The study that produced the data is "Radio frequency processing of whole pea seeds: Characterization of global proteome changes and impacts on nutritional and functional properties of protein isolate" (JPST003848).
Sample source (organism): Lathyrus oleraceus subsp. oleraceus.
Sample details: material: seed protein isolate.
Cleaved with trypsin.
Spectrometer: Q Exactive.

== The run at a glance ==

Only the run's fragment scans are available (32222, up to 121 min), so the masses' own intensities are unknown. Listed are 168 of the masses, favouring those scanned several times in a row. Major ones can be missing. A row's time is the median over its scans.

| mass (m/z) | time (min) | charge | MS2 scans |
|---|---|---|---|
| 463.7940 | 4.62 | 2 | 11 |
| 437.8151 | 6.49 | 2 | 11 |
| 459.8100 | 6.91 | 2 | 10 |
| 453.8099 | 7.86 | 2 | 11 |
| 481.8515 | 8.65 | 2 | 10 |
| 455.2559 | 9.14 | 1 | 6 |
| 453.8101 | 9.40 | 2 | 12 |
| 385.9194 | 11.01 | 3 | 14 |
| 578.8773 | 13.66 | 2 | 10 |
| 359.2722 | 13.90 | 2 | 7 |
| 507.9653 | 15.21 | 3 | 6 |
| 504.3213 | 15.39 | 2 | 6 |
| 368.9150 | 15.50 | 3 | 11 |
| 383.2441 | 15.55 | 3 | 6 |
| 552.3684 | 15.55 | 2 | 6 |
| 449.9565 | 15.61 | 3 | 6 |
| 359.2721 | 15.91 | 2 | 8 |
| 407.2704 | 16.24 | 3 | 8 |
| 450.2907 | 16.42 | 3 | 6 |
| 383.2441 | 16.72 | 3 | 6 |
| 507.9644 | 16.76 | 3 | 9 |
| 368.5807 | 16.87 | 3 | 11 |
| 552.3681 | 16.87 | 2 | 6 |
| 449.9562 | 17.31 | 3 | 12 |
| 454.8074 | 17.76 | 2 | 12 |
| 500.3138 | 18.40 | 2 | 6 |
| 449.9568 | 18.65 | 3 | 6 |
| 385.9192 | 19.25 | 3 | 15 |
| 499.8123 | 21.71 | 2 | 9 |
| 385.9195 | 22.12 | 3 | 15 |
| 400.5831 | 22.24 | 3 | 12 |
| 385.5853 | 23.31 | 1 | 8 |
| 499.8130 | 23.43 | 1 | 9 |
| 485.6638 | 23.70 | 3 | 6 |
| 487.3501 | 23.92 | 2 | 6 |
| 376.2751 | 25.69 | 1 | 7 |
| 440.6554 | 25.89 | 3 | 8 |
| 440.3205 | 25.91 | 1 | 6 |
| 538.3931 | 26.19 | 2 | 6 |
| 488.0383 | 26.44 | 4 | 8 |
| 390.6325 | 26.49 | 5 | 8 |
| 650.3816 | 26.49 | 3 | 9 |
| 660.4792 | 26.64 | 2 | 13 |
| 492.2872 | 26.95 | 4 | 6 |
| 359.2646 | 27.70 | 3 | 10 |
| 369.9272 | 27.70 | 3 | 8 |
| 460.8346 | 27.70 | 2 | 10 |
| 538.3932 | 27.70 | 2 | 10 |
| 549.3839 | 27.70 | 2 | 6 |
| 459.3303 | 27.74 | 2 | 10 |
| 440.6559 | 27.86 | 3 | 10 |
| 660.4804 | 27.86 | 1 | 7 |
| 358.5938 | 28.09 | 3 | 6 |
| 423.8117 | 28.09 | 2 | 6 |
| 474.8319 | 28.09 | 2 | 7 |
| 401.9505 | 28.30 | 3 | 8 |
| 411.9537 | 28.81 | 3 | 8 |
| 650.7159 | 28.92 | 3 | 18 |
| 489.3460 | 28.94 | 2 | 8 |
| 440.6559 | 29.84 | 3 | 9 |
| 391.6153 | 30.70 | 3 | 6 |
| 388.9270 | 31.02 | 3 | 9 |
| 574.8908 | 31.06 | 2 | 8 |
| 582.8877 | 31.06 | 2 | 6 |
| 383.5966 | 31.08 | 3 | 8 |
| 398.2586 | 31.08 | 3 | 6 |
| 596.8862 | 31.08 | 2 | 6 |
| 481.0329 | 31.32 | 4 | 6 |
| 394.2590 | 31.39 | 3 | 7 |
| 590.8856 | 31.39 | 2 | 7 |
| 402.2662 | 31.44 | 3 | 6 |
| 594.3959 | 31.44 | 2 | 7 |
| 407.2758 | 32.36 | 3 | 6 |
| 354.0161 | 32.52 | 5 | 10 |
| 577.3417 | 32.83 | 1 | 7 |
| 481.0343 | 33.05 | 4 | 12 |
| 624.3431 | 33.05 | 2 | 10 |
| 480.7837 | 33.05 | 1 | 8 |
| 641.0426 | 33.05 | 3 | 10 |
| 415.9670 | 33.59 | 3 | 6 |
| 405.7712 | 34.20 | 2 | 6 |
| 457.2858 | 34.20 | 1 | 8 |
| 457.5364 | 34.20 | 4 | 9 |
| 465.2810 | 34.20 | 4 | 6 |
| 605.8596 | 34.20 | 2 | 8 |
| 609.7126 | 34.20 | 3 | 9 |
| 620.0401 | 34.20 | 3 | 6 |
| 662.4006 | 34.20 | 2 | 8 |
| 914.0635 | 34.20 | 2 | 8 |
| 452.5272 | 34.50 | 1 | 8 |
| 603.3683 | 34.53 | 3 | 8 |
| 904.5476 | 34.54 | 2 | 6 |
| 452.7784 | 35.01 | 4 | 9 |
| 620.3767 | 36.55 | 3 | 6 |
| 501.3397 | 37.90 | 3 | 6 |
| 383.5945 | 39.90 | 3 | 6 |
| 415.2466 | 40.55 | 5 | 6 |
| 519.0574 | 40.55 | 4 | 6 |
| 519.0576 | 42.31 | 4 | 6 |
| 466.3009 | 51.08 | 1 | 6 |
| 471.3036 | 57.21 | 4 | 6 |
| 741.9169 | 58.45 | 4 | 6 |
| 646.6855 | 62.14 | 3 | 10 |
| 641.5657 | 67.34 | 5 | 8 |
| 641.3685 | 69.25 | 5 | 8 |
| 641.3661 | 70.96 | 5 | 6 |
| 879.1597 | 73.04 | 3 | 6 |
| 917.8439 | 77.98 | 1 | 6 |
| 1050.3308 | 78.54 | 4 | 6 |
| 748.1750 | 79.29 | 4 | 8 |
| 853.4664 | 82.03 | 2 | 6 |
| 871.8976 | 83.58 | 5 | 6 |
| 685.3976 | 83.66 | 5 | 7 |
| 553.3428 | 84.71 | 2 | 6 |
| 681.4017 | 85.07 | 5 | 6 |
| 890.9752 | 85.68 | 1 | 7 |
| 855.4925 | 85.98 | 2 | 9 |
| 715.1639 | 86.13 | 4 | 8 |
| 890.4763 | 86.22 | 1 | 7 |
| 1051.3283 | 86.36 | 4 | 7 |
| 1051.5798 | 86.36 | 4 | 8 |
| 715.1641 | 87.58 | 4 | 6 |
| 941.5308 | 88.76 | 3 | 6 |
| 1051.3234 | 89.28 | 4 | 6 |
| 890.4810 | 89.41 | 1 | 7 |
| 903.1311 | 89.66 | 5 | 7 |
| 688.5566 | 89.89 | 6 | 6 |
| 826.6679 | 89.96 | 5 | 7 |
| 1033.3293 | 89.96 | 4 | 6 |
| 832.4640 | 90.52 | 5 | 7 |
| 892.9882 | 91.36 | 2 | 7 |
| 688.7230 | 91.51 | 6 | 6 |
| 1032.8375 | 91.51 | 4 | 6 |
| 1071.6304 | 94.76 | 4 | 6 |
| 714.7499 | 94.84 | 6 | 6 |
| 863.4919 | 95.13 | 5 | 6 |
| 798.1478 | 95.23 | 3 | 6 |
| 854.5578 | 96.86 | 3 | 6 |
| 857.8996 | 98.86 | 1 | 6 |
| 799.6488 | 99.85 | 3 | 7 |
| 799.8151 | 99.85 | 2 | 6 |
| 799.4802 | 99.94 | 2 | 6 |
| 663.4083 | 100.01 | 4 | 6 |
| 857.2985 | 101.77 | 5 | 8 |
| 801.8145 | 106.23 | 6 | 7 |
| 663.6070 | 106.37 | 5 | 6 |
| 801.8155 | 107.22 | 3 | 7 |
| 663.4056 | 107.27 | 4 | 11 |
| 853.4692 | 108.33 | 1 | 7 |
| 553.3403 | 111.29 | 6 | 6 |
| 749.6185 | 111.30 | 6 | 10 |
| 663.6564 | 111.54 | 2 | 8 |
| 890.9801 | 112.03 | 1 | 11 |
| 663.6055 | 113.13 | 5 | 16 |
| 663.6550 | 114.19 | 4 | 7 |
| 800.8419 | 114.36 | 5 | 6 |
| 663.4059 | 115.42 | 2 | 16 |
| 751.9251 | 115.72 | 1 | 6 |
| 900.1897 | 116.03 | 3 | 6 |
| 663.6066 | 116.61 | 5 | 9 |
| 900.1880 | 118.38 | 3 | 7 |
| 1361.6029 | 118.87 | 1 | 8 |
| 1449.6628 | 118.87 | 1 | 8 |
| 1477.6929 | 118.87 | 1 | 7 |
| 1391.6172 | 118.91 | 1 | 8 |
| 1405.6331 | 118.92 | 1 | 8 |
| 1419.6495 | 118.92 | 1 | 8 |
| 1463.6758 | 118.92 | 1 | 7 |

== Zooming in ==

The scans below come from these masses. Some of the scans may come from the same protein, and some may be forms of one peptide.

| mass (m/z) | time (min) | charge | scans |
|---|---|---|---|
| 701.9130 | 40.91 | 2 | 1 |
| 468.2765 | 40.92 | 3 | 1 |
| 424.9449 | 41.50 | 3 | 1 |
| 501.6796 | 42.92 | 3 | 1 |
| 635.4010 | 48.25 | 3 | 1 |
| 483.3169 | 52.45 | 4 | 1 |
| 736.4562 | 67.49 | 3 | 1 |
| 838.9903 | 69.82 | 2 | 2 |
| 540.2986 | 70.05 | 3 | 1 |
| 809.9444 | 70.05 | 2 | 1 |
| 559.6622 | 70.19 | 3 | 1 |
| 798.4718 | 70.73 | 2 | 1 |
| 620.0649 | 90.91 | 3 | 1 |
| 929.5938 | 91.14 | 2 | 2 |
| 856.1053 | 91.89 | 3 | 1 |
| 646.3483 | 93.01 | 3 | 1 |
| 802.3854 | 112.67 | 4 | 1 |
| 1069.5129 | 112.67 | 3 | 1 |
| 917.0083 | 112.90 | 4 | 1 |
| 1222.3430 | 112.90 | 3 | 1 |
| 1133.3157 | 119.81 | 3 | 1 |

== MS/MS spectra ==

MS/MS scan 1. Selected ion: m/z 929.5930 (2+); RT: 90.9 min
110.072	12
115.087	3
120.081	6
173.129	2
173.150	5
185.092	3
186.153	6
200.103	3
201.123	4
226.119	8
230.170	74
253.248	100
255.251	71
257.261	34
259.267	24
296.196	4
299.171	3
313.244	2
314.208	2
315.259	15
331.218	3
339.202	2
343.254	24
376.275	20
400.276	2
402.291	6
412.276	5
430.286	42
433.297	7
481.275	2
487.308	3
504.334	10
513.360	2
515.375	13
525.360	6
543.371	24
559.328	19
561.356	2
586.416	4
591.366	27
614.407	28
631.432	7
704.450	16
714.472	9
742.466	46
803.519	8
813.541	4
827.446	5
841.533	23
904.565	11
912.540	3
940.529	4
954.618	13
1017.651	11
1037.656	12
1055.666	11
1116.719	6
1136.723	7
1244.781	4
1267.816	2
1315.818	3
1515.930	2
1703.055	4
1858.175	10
What each peak is:
173.129,internal SI-CO
200.103,internal AQ
201.123,internal SI
230.170,whole tag
296.196,internal VLT-H2O
299.171,internal AQV
314.208,internal VLT
315.259,a1+
343.254,b1+
376.275,y1+
402.291,a2+
412.276,b2-H2O+
430.286,b2+
487.308,y2-NH3+
504.334,y2+
515.375,a3+
525.360,b3-H2O+
543.371,b3+
586.416,a4+
591.366,y3+
614.407,b4+
704.450,y4+
714.472,a5+
742.466,b5+
803.519,y5+
813.541,a6+
841.533,b6+
904.565,y6+
954.618,b7+
1017.651,y7+
1037.656,b8-H2O+
1055.666,b8+
1116.719,y8+
1136.723,b9-H2O+
1244.781,y9+
1267.816,b10+
1315.818,y10+
1515.930,y12+
1858.175,prec+
Suggested sequence: [TMT6plex]-LSIAQVLTVISQK[TMT6plex]
Reliability: 99%
From: 60S ribosomal protein L35 (KIW84_061856, A0A9D5A7H5)

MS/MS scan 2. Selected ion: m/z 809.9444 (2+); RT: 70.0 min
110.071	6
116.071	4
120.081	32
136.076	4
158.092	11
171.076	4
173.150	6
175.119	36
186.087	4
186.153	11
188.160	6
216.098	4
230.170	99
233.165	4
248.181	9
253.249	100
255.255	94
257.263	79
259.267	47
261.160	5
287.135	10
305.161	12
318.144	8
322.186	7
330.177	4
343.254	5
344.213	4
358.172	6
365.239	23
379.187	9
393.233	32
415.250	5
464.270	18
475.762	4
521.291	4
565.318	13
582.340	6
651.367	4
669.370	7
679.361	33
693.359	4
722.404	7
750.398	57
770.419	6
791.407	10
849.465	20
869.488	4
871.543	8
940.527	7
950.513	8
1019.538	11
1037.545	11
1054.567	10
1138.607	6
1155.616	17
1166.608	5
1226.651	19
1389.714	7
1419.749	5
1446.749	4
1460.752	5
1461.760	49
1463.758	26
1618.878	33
What each peak is:
120.081,F immonium
136.076,Y immonium
158.092,y1-NH3+
175.119,y1+
230.170,whole tag
287.135,internal ATN
305.161,y2-NH3+
322.186,y2+
358.172,internal ATNA
365.239,a1+
393.233,b1+
464.270,b2+
565.318,b3+
582.340,y4+
651.367,y5-H2O+
669.370,y5+
679.361,b4+
722.404,a5+
750.398,b5+
770.419,y6+
849.465,b6+
869.488,y7+
940.527,y8+
950.513,b7+
1019.538,b8-H2O+
1037.545,b8+
1054.567,y9+
1155.616,y10+
1166.608,b9-H2O+
1226.651,y11+
1618.878,prec+
Suggested sequence: [TMT6plex]-YATNAVTSFIFR
Reliability: 99%
From: Aspartyl aminopeptidase (KIW84_054054, A0A9D4WUR9)

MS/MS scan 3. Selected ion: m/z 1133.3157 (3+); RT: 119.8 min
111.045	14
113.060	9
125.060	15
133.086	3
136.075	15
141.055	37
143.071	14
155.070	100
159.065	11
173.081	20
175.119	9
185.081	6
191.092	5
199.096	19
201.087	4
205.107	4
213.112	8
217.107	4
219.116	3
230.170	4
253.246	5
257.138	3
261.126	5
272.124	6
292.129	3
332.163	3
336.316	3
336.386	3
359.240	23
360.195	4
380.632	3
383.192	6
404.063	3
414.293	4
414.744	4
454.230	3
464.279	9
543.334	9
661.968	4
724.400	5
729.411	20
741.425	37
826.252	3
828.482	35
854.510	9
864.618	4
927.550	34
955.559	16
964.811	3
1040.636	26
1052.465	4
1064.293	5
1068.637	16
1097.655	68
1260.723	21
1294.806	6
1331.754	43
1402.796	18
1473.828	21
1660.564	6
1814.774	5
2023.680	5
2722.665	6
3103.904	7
What each peak is:
136.075,Y immonium
175.119,y1+
201.087,internal AE
230.170,whole tag
261.126,internal IM[Oxidation]
272.124,internal AAE
292.129,internal GYA
332.163,internal AIM[Oxidation]
359.240,y3+
360.195,internal IM[Oxidation]V
383.192,internal PGLD
414.293,b2+
454.230,internal PGLDA
543.334,b3+
724.400,y7-NH3+
729.411,b4+
741.425,y7+
828.482,b5+
854.510,y8+
927.550,b6+
955.559,y9+
1040.636,b7+
1068.637,y10+
1097.655,b8+
1260.723,b9+
1294.806,y12+
1331.754,b10+
1402.796,b11+
1473.828,b12+
Suggested sequence: [TMT6plex]-ALEWVVLGYAAAAEAIM[Oxidation]VLLLTIPGLDALR
Reliability: 99%
From: Endoplasmic reticulum transmembrane protein (KIW84_070297, A0A9D4VGC5)

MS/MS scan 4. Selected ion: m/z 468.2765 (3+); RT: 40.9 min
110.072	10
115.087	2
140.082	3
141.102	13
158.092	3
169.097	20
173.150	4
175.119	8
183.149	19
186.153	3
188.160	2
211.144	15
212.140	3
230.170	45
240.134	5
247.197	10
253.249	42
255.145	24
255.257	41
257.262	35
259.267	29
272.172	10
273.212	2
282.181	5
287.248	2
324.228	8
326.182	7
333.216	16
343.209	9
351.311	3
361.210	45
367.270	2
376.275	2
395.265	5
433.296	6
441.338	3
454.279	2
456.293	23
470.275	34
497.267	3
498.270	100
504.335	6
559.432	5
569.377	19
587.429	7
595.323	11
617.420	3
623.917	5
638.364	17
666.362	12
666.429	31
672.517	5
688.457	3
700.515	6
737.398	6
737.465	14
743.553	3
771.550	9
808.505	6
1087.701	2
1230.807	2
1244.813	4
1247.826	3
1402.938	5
What each peak is:
110.072,H immonium
141.102,internal PA-CO
158.092,y1-NH3+
169.097,internal PA
175.119,y1+
183.149,internal PL-CO
211.144,internal PL
230.170,whole tag
240.134,internal PAA
255.145,y2-NH3+
272.172,y2+
282.181,internal APL
324.228,internal PLL
326.182,y3-NH3+
333.216,a1+
343.209,y3+
361.210,b1+
395.265,internal APLL
456.293,y4+
470.275,a2+
498.270,b2+
569.377,y5+
595.323,b3+
638.364,a4+
666.362,b4+
666.429,y6+
737.398,b5+
737.465,y7+
808.505,y8+
Suggested sequence: [TMT6plex]-MHPAAPLLAPR
Reliability: 99%
From: Cytochrome P450 71A1 (KIW84_053466, A0A9D4WSV0)

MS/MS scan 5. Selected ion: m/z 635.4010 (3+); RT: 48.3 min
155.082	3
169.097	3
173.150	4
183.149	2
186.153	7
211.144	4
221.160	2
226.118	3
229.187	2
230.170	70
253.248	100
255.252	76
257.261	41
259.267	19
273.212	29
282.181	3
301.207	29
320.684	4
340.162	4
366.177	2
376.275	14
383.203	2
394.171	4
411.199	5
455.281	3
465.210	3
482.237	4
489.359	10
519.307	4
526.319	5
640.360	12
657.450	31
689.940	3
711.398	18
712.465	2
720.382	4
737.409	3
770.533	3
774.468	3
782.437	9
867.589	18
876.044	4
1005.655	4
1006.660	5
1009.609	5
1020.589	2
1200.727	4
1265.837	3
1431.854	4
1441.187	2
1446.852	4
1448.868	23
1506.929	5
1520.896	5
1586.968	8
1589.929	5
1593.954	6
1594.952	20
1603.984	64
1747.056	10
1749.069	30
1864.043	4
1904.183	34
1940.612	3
What each peak is:
226.118,internal PGA
230.170,whole tag
273.212,a1+
282.181,internal LPA
301.207,b1+
340.162,internal PGAN
376.275,y1+
411.199,internal PGANA
455.281,b3+
482.237,internal PGANAA
489.359,y2+
519.307,b9++
526.319,b4+
640.360,b5+
657.450,y4+
689.940,y11++
711.398,b6+
770.533,y5+
782.437,b7+
867.589,y6+
1006.660,y7-NH3+
1506.929,y13+
1586.968,y14-NH3+
1603.984,y14+
1904.183,prec+
Suggested sequence: [TMT6plex]-APGANAAVRPLPALK[TMT6plex]
Reliability: 99%
From: Argonaute 1 (KIW84_013449, A0A9D5BKD1)

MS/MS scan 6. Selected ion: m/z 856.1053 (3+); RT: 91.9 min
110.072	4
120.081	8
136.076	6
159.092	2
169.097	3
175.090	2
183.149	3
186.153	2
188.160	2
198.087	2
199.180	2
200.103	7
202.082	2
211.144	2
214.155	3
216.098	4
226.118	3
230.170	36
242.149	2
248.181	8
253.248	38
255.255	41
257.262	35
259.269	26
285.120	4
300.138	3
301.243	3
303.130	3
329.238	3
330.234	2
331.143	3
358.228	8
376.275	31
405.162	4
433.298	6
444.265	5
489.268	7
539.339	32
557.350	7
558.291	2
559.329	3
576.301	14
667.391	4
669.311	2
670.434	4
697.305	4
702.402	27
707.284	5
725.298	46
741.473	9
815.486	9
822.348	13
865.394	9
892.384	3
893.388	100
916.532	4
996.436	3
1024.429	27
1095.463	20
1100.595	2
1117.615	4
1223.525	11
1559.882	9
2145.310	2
What each peak is:
136.076,Y immonium
169.097,internal PA
198.087,internal NT-H2O
200.103,internal AQ
202.082,internal SN
214.155,internal QL-CO
216.098,internal NT
230.170,whole tag
242.149,internal QL
285.120,internal SNT-H2O
300.138,internal PAM
303.130,internal SNT
330.234,a1+
331.143,internal MAQ
358.228,b1+
376.275,y1+
489.268,b2+
539.339,y2+
558.291,b3-H2O+
576.301,b3+
697.305,a4+
702.402,y3+
707.284,b4-H2O+
725.298,b4+
815.486,y4+
822.348,b5+
865.394,a6+
893.388,b6+
916.532,y5+
996.436,a7+
1024.429,b7+
1095.463,b8+
1117.615,y7+
1223.525,b9+
Suggested sequence: [+229.1629]-QMSC[+45.9877]PAMAQLLSNTLYYK[+229.1629]
Reliability: 90%
From: Proteasome subunit beta (KIW84_057504, A0A9D4X3D1)

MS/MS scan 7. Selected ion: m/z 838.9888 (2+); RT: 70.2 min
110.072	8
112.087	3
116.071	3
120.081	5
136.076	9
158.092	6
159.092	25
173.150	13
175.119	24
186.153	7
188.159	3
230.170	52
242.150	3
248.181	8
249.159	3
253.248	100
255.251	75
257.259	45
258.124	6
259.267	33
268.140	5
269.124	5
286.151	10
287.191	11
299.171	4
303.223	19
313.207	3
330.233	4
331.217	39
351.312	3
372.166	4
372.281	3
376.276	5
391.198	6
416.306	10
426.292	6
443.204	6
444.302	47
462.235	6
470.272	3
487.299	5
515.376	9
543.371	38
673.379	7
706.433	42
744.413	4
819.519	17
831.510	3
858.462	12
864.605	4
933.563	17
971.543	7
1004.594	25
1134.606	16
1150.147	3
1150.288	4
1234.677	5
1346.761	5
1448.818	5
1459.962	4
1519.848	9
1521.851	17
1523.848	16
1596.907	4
What each peak is:
112.087,R-NH3 immonium
136.076,Y immonium
158.092,y1-NH3+
159.092,W immonium
175.119,y1+
230.170,whole tag
242.150,internal IQ
258.124,internal AW
286.151,y2-NH3+
299.171,internal INA
303.223,a1+
331.217,b1+
372.166,internal NAW
391.198,internal YIN
416.306,a2+
426.292,b2-H2O+
443.204,internal NAWA
444.302,b2+
462.235,internal YINA
470.272,y4-NH3+
487.299,y4+
515.376,a3+
543.371,b3+
673.379,y5+
706.433,b4+
744.413,y6+
819.519,b5+
858.462,y7+
933.563,b6+
971.543,y8+
1004.594,b7+
1134.606,y9+
1346.761,y11+
Suggested sequence: [TMT6plex]-TLVYINAWAIQR
Reliability: 99%
From: Cytochrome P450 71A1 (KIW84_053466, A0A9D4WSV0)

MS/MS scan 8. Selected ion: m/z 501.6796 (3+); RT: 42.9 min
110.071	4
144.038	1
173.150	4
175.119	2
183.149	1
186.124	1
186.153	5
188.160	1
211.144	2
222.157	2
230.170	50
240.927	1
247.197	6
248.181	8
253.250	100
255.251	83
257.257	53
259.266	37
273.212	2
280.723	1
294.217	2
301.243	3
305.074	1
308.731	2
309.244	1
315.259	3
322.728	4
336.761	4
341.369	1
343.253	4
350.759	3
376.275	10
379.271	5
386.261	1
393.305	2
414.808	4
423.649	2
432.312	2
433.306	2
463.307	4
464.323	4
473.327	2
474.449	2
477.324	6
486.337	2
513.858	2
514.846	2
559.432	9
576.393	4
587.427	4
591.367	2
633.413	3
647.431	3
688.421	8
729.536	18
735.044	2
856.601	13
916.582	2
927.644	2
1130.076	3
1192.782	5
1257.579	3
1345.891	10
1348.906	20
What each peak is:
230.170,whole tag
294.217,b1++
322.728,b2++
376.275,y1+
379.271,b3++
464.323,b5++
477.324,y2+
513.858,b6++
559.432,a1+
576.393,y3+
587.427,b1+
647.431,y4+
729.536,a3+
856.601,b4+
927.644,b5+
Suggested sequence: [TMT6plex]-K[TMT6plex]GLVAVTK[TMT6plex]
Reliability: 99%
From: Endoplasmic reticulum transmembrane protein (KIW84_070297, A0A9D4VGC5)

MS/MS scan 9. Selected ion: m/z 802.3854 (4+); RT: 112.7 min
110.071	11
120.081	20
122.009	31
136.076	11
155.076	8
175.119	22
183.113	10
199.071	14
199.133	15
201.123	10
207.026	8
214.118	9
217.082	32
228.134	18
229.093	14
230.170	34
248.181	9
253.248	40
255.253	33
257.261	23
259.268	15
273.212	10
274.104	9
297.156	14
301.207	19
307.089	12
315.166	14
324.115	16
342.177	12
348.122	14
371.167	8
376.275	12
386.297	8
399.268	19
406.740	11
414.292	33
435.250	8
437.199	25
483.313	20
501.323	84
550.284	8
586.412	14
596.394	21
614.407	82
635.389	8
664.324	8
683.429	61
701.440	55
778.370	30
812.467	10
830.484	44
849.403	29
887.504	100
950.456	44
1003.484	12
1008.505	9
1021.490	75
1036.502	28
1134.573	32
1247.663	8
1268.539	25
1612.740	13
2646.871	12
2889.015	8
What each peak is:
175.119,y1+
183.113,internal LS-H2O
199.071,internal SE-H2O
201.123,internal LS
207.026,internal GC[+45.9877]
214.118,internal VN
217.082,internal SE
228.134,internal NL
229.093,internal NN
230.170,whole tag
273.212,a1+
274.104,internal SEG
297.156,internal TVN-H2O
301.207,b1+
307.089,y2-NH3+
315.166,internal TVN
324.115,y2+
342.177,internal NNI
348.122,internal SEM
386.297,a2+
414.292,b2+
437.199,y3+
483.313,b3-H2O+
501.323,b3+
550.284,y4+
586.412,a4+
596.394,b4-H2O+
614.407,b4+
664.324,y5+
683.429,b5-H2O+
701.440,b5+
778.370,y6+
812.467,b6-H2O+
830.484,b6+
849.403,y7+
887.504,b7+
950.456,y8+
1003.484,y9-H2O+
1008.505,a8+
1021.490,y9+
1036.502,b8+
1134.573,y10+
1247.663,y11+
1268.539,b10-H2O+
1612.740,b13+
Suggested sequence: [+229.1629]-ALSLSEGC[+45.9877]C[+45.9877]TVNLSEMLIATANNIIC[+45.9877]R
Reliability: 90%
From: Cytochrome P450 71A1 (KIW84_053466, A0A9D4WSV0)

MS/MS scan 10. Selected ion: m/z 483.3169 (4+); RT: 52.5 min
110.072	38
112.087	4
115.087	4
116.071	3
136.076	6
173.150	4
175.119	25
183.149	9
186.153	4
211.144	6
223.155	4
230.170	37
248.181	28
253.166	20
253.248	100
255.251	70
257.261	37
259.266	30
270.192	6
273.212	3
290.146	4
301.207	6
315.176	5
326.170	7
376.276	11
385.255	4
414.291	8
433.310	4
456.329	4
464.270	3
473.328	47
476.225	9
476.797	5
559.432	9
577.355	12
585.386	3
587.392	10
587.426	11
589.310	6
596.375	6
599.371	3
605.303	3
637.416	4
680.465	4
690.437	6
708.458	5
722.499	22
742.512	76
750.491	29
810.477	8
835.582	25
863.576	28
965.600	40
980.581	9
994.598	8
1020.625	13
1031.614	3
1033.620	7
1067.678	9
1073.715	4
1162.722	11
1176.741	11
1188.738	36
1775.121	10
What each peak is:
112.087,R-NH3 immonium
136.076,Y immonium
230.170,whole tag
326.170,internal PLD
376.276,y1+
473.328,y2+
559.432,a1+
587.426,b1+
722.499,a2+
742.512,y4+
750.491,b2+
835.582,a3+
863.576,b3+
1067.678,y7+
1073.715,b5+
1188.738,b6+
Suggested sequence: [TMT6plex]-K[TMT6plex]YLPLDLRPK[TMT6plex]
Reliability: 99%
From: 60S ribosomal protein L35 (KIW84_061856, A0A9D5A7H5)

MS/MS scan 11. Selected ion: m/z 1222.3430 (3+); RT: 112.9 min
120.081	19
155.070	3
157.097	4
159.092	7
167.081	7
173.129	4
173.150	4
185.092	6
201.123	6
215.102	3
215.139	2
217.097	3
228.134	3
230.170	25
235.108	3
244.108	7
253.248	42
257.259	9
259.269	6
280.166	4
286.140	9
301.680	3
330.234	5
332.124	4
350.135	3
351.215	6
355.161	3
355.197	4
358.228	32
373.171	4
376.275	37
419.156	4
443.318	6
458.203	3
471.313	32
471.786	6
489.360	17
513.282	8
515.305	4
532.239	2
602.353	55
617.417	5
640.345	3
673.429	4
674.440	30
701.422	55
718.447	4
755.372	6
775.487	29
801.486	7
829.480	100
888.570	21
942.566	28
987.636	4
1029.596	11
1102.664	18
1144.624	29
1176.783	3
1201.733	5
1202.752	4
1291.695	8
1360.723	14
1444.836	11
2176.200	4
What each peak is:
120.081,F immonium
157.097,internal PS-CO
159.092,W immonium
167.081,internal PS-H2O
173.129,internal IS-CO
185.092,internal PS
201.123,internal IS
215.102,internal VD
215.139,internal LT
217.097,internal FS-H2O
228.134,internal VQ
230.170,whole tag
235.108,internal FS
244.108,internal GW
286.140,internal IGD
330.234,a1+
332.124,internal SDF-H2O
350.135,internal SDF
355.197,internal PSLG
358.228,b1+
373.171,internal SIGD
376.275,y1+
443.318,a2+
458.203,internal GWVD
471.313,b2+
489.360,y2+
602.353,b3+
617.417,y3+
640.345,internal PSLGWV
673.429,a4+
674.440,y4+
701.422,b4+
775.487,y5+
801.486,a5+
829.480,b5+
888.570,y6+
942.566,b6+
987.636,y7+
1029.596,b7+
1102.664,y8+
1144.624,b8+
1201.733,y9+
1291.695,b9+
1360.723,b10-H2O+
1444.836,y11+
Suggested sequence: [TMT6plex]-QIMVQISDFSIGDLFPSLGWVDVLTGQIK[TMT6plex]
Reliability: 99%
From: Cytochrome P450 71A1 (KIW84_053466, A0A9D4WSV0)

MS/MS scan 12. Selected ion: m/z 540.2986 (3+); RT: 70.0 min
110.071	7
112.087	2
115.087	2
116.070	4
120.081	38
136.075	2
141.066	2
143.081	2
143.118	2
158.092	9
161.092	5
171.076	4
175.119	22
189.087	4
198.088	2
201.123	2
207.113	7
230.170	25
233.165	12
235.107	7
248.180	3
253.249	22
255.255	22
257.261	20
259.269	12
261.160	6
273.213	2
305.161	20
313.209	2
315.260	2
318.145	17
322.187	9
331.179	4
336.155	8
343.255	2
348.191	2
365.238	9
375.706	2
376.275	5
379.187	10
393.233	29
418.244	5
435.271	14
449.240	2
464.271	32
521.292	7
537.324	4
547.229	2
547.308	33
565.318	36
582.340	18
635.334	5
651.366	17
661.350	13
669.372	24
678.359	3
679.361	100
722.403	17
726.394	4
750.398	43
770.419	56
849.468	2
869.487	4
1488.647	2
The same neutral mass as scan 2, in a different charge state and at about the same time. The peaks in common include that scan's b5+, b6+, y1+, y2+, y4+, y5+, y6+ and y7+.
What each peak is:
112.087,R-NH3 immonium
120.081,F immonium
136.075,Y immonium
158.092,y1-NH3+
161.092,internal TS-CO
171.076,internal TS-H2O
175.119,y1+
189.087,internal TS
201.123,internal VT
207.113,internal SF-CO
230.170,whole tag
233.165,internal FI-CO
235.107,internal SF
261.160,internal FI
305.161,y2-NH3+
318.145,internal TSF-H2O
322.187,y2+
336.155,internal TSF
348.191,internal SFI
365.238,a1+
393.233,b1+
418.244,y3-NH3+
435.271,y3+
449.240,internal TSFI
464.271,b2+
537.324,a3+
547.308,b3-H2O+
565.318,b3+
582.340,y4+
651.366,y5-H2O+
661.350,b4-H2O+
669.372,y5+
679.361,b4+
722.403,a5+
750.398,b5+
770.419,y6+
849.468,b6+
869.487,y7+
Suggested sequence: [TMT6plex]-YATNAVTSFIFR
Reliability: 99%
From: Aspartyl aminopeptidase (KIW84_054054, A0A9D4WUR9)

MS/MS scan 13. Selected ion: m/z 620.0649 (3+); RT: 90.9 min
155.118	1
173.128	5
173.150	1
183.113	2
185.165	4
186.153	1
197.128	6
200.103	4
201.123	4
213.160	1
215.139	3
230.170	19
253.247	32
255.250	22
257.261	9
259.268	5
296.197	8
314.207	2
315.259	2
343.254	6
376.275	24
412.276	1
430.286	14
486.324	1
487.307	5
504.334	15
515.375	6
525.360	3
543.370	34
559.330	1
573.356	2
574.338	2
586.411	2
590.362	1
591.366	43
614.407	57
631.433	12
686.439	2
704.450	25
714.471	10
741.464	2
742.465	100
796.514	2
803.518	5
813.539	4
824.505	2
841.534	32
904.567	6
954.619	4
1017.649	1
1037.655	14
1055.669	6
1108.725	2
Same neutral mass as scan 1, at another charge and at about the same time. Shared peaks include scan 1's b8+, y1+, y2+, y3+, y4+, y5+, y6+ and y7+.
What each peak is:
173.128,internal SI-CO
183.113,internal SI-H2O
185.165,internal VL-CO
197.128,internal LT-H2O
200.103,internal AQ
201.123,internal SI
213.160,internal VL
215.139,internal LT
230.170,whole tag
296.197,internal VLT-H2O
314.207,internal VLT
315.259,a1+
343.254,b1+
376.275,y1+
412.276,b2-H2O+
430.286,b2+
486.324,y2-H2O+
487.307,y2-NH3+
504.334,y2+
515.375,a3+
525.360,b3-H2O+
543.370,b3+
573.356,y3-H2O+
574.338,y3-NH3+
586.411,a4+
591.366,y3+
614.407,b4+
686.439,y4-H2O+
704.450,y4+
714.471,a5+
742.465,b5+
803.518,y5+
813.539,a6+
824.505,b6-NH3+
841.534,b6+
904.567,y6+
954.619,b7+
1017.649,y7+
1037.655,b8-H2O+
1055.669,b8+
Suggested sequence: [TMT6plex]-LSIAQVLTVISQK[TMT6plex]
Reliability: 99%
From: 60S ribosomal protein L35 (KIW84_061856, A0A9D5A7H5)

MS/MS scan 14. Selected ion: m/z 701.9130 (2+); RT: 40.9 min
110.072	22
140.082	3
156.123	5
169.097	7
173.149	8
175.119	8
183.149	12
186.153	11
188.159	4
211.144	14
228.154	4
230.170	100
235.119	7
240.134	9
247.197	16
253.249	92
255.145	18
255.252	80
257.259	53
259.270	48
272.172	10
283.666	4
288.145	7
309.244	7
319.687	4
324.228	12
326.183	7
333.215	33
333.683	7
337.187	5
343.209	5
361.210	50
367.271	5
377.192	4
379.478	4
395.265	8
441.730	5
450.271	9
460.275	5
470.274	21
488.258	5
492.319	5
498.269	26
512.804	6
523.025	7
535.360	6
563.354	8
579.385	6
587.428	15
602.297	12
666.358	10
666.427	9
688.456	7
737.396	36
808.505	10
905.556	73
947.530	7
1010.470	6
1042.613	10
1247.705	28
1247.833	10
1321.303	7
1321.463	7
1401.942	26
The same neutral mass as scan 4, at another charge and at about the same time. The peaks in common include scan 4's b2+, b4+, b5+, y1+, y2+, y3+, y6+ and y8+.
What each peak is:
110.072,H immonium
175.119,y1+
230.170,whole tag
240.134,internal PAA
255.145,y2-NH3+
272.172,y2+
324.228,internal PLL
326.183,y3-NH3+
333.215,a1+
337.187,internal PAAP
343.209,y3+
361.210,b1+
377.192,internal HPAA
395.265,internal APLL
450.271,internal PAAPL
470.274,a2+
492.319,internal PLLAP
498.269,b2+
563.354,internal PAAPLL
666.358,b4+
666.427,y6+
737.396,b5+
808.505,y8+
905.556,y9+
947.530,b7+
1042.613,y10+
Suggested sequence: [TMT6plex]-MHPAAPLLAPR
Reliability: 99%
From: Cytochrome P450 71A1 (KIW84_053466, A0A9D4WSV0)

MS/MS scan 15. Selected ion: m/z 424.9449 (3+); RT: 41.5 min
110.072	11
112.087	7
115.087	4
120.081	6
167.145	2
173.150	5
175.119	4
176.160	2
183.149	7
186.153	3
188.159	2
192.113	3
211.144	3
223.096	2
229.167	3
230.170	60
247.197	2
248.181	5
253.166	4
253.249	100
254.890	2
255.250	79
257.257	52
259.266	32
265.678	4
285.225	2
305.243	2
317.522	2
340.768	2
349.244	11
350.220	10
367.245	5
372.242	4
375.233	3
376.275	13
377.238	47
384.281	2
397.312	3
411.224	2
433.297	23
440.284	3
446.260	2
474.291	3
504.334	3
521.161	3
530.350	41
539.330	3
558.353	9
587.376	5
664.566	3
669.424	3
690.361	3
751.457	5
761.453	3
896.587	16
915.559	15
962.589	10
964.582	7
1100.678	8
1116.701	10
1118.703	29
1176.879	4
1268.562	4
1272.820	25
What each peak is:
112.087,R-NH3 immonium
120.081,F immonium
230.170,whole tag
265.678,y3++
349.244,a1+
367.245,internal PLR
372.242,b4++
376.275,y1+
377.238,b1+
433.297,y2+
440.284,y6-NH3++
474.291,b2+
530.350,y3+
587.376,b3+
669.424,y4-NH3+
896.587,y6+
1272.820,prec+
Suggested sequence: [TMT6plex]-FPLRPGK[TMT6plex]
Reliability: 99%
From: Argonaute 1 (KIW84_013449, A0A9D5BKD1)

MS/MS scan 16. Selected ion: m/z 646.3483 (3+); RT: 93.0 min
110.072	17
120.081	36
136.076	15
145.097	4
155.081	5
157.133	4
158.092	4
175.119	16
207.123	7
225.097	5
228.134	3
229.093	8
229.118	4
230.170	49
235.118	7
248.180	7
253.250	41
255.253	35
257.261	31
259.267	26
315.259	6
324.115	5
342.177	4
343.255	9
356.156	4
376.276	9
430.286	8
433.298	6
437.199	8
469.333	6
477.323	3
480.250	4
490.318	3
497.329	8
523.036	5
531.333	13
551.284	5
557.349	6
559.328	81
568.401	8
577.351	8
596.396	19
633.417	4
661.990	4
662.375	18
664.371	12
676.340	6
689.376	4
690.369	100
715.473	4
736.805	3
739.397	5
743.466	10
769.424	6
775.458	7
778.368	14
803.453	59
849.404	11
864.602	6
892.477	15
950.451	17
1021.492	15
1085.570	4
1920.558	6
Relative to scan 9, this peptide measures about 1269.49 Da lighter. Shared peaks include scan 9's y1+, y2+, y3+, y6+, y7+, y8+ and y9+. Moved by the same mass: scan 9's b13+ to 343.255 (b1+ here).
What each peak is:
158.092,y1-NH3+
175.119,y1+
228.134,internal NI
229.093,internal NN
230.170,whole tag
315.259,a1+
324.115,y2+
342.177,internal NNI
343.255,b1+
430.286,b2+
437.199,y3+
531.333,a3+
559.328,b3+
662.375,a4+
690.369,b4+
775.458,a5+
778.368,y6+
803.453,b5+
849.404,y7+
950.451,y8+
1021.492,y9+
Suggested sequence: [+229.1629]-LSEMLIATANNIIC[+45.9877]R
Reliability: 90%
From: Cytochrome P450 71A1 (KIW84_053466, A0A9D4WSV0)

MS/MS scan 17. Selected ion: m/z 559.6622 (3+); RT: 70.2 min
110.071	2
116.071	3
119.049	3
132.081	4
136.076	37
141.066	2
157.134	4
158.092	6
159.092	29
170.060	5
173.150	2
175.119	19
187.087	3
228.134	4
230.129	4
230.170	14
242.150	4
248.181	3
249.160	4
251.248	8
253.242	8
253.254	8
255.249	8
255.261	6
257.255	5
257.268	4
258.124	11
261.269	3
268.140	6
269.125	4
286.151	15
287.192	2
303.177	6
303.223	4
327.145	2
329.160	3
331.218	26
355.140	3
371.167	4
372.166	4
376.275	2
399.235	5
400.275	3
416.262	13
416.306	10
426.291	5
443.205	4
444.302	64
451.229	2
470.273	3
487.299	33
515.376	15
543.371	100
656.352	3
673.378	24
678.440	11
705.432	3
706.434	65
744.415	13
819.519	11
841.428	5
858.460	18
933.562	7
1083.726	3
The same neutral mass as scan 7, in a different charge state and at about the same time. The peaks in common include that scan's b4+, b5+, b6+, y1+, y4+, y5+, y6+ and y7+.
What each peak is:
136.076,Y immonium
158.092,y1-NH3+
159.092,W immonium
175.119,y1+
228.134,internal IN
230.129,internal AW-CO
230.170,whole tag
242.150,internal IQ
258.124,internal AW
286.151,y2-NH3+
303.177,y2+
303.223,a1+
329.160,internal AWA
331.218,b1+
372.166,internal NAW
399.235,y3-NH3+
416.262,y3+
416.306,a2+
426.291,b2-H2O+
443.205,internal NAWA
444.302,b2+
470.273,y4-NH3+
487.299,y4+
515.376,a3+
543.371,b3+
656.352,y5-NH3+
673.378,y5+
678.440,a4+
706.434,b4+
744.415,y6+
819.519,b5+
841.428,y7-NH3+
858.460,y7+
933.562,b6+
Suggested sequence: [TMT6plex]-TLVYINAWAIQR
Reliability: 99%
From: Cytochrome P450 71A1 (KIW84_053466, A0A9D4WSV0)

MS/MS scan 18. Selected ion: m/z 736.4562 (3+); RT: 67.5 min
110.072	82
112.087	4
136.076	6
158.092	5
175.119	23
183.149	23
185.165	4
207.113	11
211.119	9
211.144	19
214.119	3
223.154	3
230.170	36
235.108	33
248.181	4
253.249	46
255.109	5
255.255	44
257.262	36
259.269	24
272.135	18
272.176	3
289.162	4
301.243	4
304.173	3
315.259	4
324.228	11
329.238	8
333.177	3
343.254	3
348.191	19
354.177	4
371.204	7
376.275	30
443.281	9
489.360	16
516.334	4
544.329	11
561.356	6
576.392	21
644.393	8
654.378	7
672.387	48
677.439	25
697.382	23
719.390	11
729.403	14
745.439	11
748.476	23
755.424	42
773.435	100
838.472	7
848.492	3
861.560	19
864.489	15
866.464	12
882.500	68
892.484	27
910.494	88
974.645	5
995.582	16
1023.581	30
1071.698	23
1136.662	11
What each peak is:
110.072,H immonium
183.149,internal LP-CO
211.144,internal LP
230.170,whole tag
301.243,a1+
324.228,internal LLP
329.238,b1+
376.275,y1+
443.281,b2+
489.360,y2+
516.334,a3+
544.329,b3+
576.392,y3+
644.393,a4+
654.378,b4-H2O+
672.387,b4+
677.439,y4+
745.439,a5+
748.476,y5+
755.424,b5-H2O+
773.435,b5+
861.560,y6+
882.500,a6+
892.484,b6-H2O+
910.494,b6+
974.645,y7+
995.582,a7+
1023.581,b7+
1071.698,y8+
1136.662,b8+
Suggested sequence: [TMT6plex]-VNTQTHLLPILATSLK[TMT6plex]
Reliability: 99%
From: Aspartyl aminopeptidase (KIW84_054054, A0A9D4WUR9)

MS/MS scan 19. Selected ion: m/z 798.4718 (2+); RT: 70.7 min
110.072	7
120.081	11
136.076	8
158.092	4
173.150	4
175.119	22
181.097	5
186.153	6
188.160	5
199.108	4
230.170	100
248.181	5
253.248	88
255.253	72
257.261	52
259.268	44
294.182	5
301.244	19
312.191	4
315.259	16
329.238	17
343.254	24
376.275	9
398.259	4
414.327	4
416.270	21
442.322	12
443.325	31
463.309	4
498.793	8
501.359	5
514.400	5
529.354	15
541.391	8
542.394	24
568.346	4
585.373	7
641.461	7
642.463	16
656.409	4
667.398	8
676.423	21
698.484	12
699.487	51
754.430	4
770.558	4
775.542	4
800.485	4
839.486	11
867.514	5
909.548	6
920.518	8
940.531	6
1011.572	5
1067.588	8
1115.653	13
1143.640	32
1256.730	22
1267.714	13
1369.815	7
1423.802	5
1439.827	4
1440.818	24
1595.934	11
What each peak is:
120.081,F immonium
136.076,Y immonium
158.092,y1-NH3+
175.119,y1+
230.170,whole tag
294.182,internal PTL-H2O
301.244,a1+
312.191,internal PTL
329.238,b1+
398.259,b2-H2O+
416.270,b2+
501.359,a3+
529.354,b3+
568.346,y5-NH3+
585.373,y5+
656.409,y6+
676.423,b4+
839.486,b5+
920.518,y8+
940.531,b6+
1011.572,b7+
1067.588,y9+
1267.714,y11+
1595.934,prec+
Suggested sequence: [TMT6plex]-VSIFYTAPTLVR
Reliability: 99%
From: acetate--CoA ligase (KIW84_033054, A0A9D4Y095)

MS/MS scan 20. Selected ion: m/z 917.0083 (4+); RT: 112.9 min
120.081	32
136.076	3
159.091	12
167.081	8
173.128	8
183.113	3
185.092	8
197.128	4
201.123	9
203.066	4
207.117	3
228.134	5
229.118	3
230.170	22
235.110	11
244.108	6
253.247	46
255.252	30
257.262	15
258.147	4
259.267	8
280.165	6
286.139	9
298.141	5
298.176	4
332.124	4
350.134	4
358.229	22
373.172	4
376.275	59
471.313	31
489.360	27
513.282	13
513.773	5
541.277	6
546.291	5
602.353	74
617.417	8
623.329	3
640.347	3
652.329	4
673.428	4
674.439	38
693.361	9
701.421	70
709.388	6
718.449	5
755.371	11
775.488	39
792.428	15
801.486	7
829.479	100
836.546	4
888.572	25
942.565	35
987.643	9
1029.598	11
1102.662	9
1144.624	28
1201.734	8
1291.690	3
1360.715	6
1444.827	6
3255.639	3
The same neutral mass as scan 11, in a different charge state and at about the same time. Shared peaks include that scan's y3+, y4+, y5+, y6+, y7+, y8+, y9+ and y11+.
What each peak is:
120.081,F immonium
159.091,W immonium
167.081,internal PS-H2O
173.128,internal IS-CO
183.113,internal IS-H2O
185.092,internal PS
201.123,internal IS
203.066,internal SD
228.134,internal VQ
229.118,internal DL
230.170,whole tag
244.108,internal GW
280.165,internal PSL-H2O
286.139,internal IGD
298.176,internal PSL
332.124,internal SDF-H2O
350.134,internal SDF
358.229,b1+
373.172,internal SIGD
376.275,y1+
471.313,b2+
489.360,y2+
541.277,internal PSLGW
602.353,b3+
617.417,y3+
640.347,internal PSLGWV
673.428,a4+
674.439,y4+
701.421,b4+
775.488,y5+
801.486,a5+
829.479,b5+
888.572,y6+
942.565,b6+
987.643,y7+
1029.598,b7+
1102.662,y8+
1144.624,b8+
1201.734,y9+
1291.690,b9+
1360.715,b10-H2O+
1444.827,y11+
Suggested sequence: [TMT6plex]-QIMVQISDFSIGDLFPSLGWVDVLTGQIK[TMT6plex]
Reliability: 99%
From: Cytochrome P450 71A1 (KIW84_053466, A0A9D4WSV0)

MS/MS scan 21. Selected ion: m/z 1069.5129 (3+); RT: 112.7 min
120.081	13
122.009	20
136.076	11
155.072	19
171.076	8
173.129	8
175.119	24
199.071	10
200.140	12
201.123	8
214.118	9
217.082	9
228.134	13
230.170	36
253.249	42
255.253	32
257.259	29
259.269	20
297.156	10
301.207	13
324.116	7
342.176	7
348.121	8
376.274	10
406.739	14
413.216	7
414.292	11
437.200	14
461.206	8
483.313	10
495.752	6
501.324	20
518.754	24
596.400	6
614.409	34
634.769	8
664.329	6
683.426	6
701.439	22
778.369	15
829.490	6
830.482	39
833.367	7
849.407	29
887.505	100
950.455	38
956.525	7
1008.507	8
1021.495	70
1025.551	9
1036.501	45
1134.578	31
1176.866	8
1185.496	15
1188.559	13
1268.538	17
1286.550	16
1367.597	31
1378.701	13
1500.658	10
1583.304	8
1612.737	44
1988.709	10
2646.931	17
Same neutral mass as scan 9, at another charge and at about the same time. Shared peaks include scan 9's y2+, y3+, y5+, y6+, y7+, y8+, y9+ and y10+.
What each peak is:
173.129,internal LS-CO
175.119,y1+
199.071,internal SE-H2O
200.140,internal NL-CO
201.123,internal LS
214.118,internal VN
217.082,internal SE
228.134,internal NL
230.170,whole tag
301.207,b1+
324.116,y2+
342.176,internal NNI
348.121,internal SEM
413.216,internal ANNI
414.292,b2+
437.200,y3+
461.206,internal LSEM
483.313,b3-H2O+
501.324,b3+
596.400,b4-H2O+
614.409,b4+
664.329,y5+
683.426,b5-H2O+
701.439,b5+
778.369,y6+
830.482,b6+
849.407,y7+
887.505,b7+
950.455,y8+
1008.507,a8+
1021.495,y9+
1036.501,b8+
1134.578,y10+
1185.496,b9+
1268.538,b10-H2O+
1286.550,b10+
1367.597,b11-H2O+
1378.701,y12+
1612.737,b13+
Suggested sequence: [+229.1629]-ALSLSEGC[+45.9877]C[+45.9877]TVNLSEMLIATANNIIC[+45.9877]R
Reliability: 90%
From: Cytochrome P450 71A1 (KIW84_053466, A0A9D4WSV0)

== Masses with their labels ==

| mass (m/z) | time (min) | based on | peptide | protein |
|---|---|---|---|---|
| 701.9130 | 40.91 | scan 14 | [TMT6plex]-MHPAAPLLAPR | Cytochrome P450 71A1 (A0A9D4WSV0) |
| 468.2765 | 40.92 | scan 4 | [TMT6plex]-MHPAAPLLAPR | Cytochrome P450 71A1 (A0A9D4WSV0) |
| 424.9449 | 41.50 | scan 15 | [TMT6plex]-FPLRPGK[TMT6plex] | Argonaute 1 (A0A9D5BKD1) |
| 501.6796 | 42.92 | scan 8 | [TMT6plex]-K[TMT6plex]GLVAVTK[TMT6plex] | Endoplasmic reticulum transmembrane protein (A0A9D4VGC5) |
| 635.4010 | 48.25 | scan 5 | [TMT6plex]-APGANAAVRPLPALK[TMT6plex] | Argonaute 1 (A0A9D5BKD1) |
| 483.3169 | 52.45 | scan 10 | [TMT6plex]-K[TMT6plex]YLPLDLRPK[TMT6plex] | 60S ribosomal protein L35 (A0A9D5A7H5) |
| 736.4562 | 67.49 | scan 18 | [TMT6plex]-VNTQTHLLPILATSLK[TMT6plex] | Aspartyl aminopeptidase (A0A9D4WUR9) |
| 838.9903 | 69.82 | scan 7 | [TMT6plex]-TLVYINAWAIQR | Cytochrome P450 71A1 (A0A9D4WSV0) |
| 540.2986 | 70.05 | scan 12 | [TMT6plex]-YATNAVTSFIFR | Aspartyl aminopeptidase (A0A9D4WUR9) |
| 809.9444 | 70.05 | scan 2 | [TMT6plex]-YATNAVTSFIFR | Aspartyl aminopeptidase (A0A9D4WUR9) |
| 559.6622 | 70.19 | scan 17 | [TMT6plex]-TLVYINAWAIQR | Cytochrome P450 71A1 (A0A9D4WSV0) |
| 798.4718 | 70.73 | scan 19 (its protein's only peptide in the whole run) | [TMT6plex]-VSIFYTAPTLVR | acetate--CoA ligase (A0A9D4Y095) (rests on one peptide) |
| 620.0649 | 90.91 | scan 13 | [TMT6plex]-LSIAQVLTVISQK[TMT6plex] | 60S ribosomal protein L35 (A0A9D5A7H5) |
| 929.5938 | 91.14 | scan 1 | [TMT6plex]-LSIAQVLTVISQK[TMT6plex] | 60S ribosomal protein L35 (A0A9D5A7H5) |
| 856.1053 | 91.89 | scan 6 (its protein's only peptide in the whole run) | [+229.1629]-QMSC[+45.9877]PAMAQLLSNTLYYK[+229.1629] | Proteasome subunit beta (A0A9D4X3D1) (rests on one peptide) |
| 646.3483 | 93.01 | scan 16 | [+229.1629]-LSEMLIATANNIIC[+45.9877]R | Cytochrome P450 71A1 (A0A9D4WSV0) |
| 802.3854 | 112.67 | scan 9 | [+229.1629]-ALSLSEGC[+45.9877]C[+45.9877]TVNLSEMLIATANNIIC[+45.9877]R | Cytochrome P450 71A1 (A0A9D4WSV0) |
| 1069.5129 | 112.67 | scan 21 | [+229.1629]-ALSLSEGC[+45.9877]C[+45.9877]TVNLSEMLIATANNIIC[+45.9877]R | Cytochrome P450 71A1 (A0A9D4WSV0) |
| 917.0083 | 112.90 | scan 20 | [TMT6plex]-QIMVQISDFSIGDLFPSLGWVDVLTGQIK[TMT6plex] | Cytochrome P450 71A1 (A0A9D4WSV0) |
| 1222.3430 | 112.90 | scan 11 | [TMT6plex]-QIMVQISDFSIGDLFPSLGWVDVLTGQIK[TMT6plex] | Cytochrome P450 71A1 (A0A9D4WSV0) |
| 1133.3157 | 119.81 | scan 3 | [TMT6plex]-ALEWVVLGYAAAAEAIM[Oxidation]VLLLTIPGLDALR | Endoplasmic reticulum transmembrane protein (A0A9D4VGC5) |

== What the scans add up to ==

- Scans 1, 10 and 13: 2 peptides of 60S ribosomal protein L35 (KIW84_061856, A0A9D5A7H5). These scans cover residues 52-64 and 77-86 of its 123 residues.
- Scans 2, 12 and 18: 2 peptides of Aspartyl aminopeptidase (KIW84_054054, A0A9D4WUR9). These scans cover residues 176-191 and 392-403 of its 487 residues.
- Scans 3 and 8: 2 peptides of Endoplasmic reticulum transmembrane protein (KIW84_070297, A0A9D4VGC5). These scans cover residues 27-64 of its 155 residues.
- Scans 4, 7, 9, 11, 14, 16, 17, 20 and 21: 5 peptides of Cytochrome P450 71A1 (KIW84_053466, A0A9D4WSV0). These scans cover residues 101-127, 147-175, 300-310 and 327-338 of its 442 residues.
- Scans 5 and 15: 2 peptides of Argonaute 1 (KIW84_013449, A0A9D5BKD1). These scans cover residues 236-242 and 1082-1096 of its 1106 residues.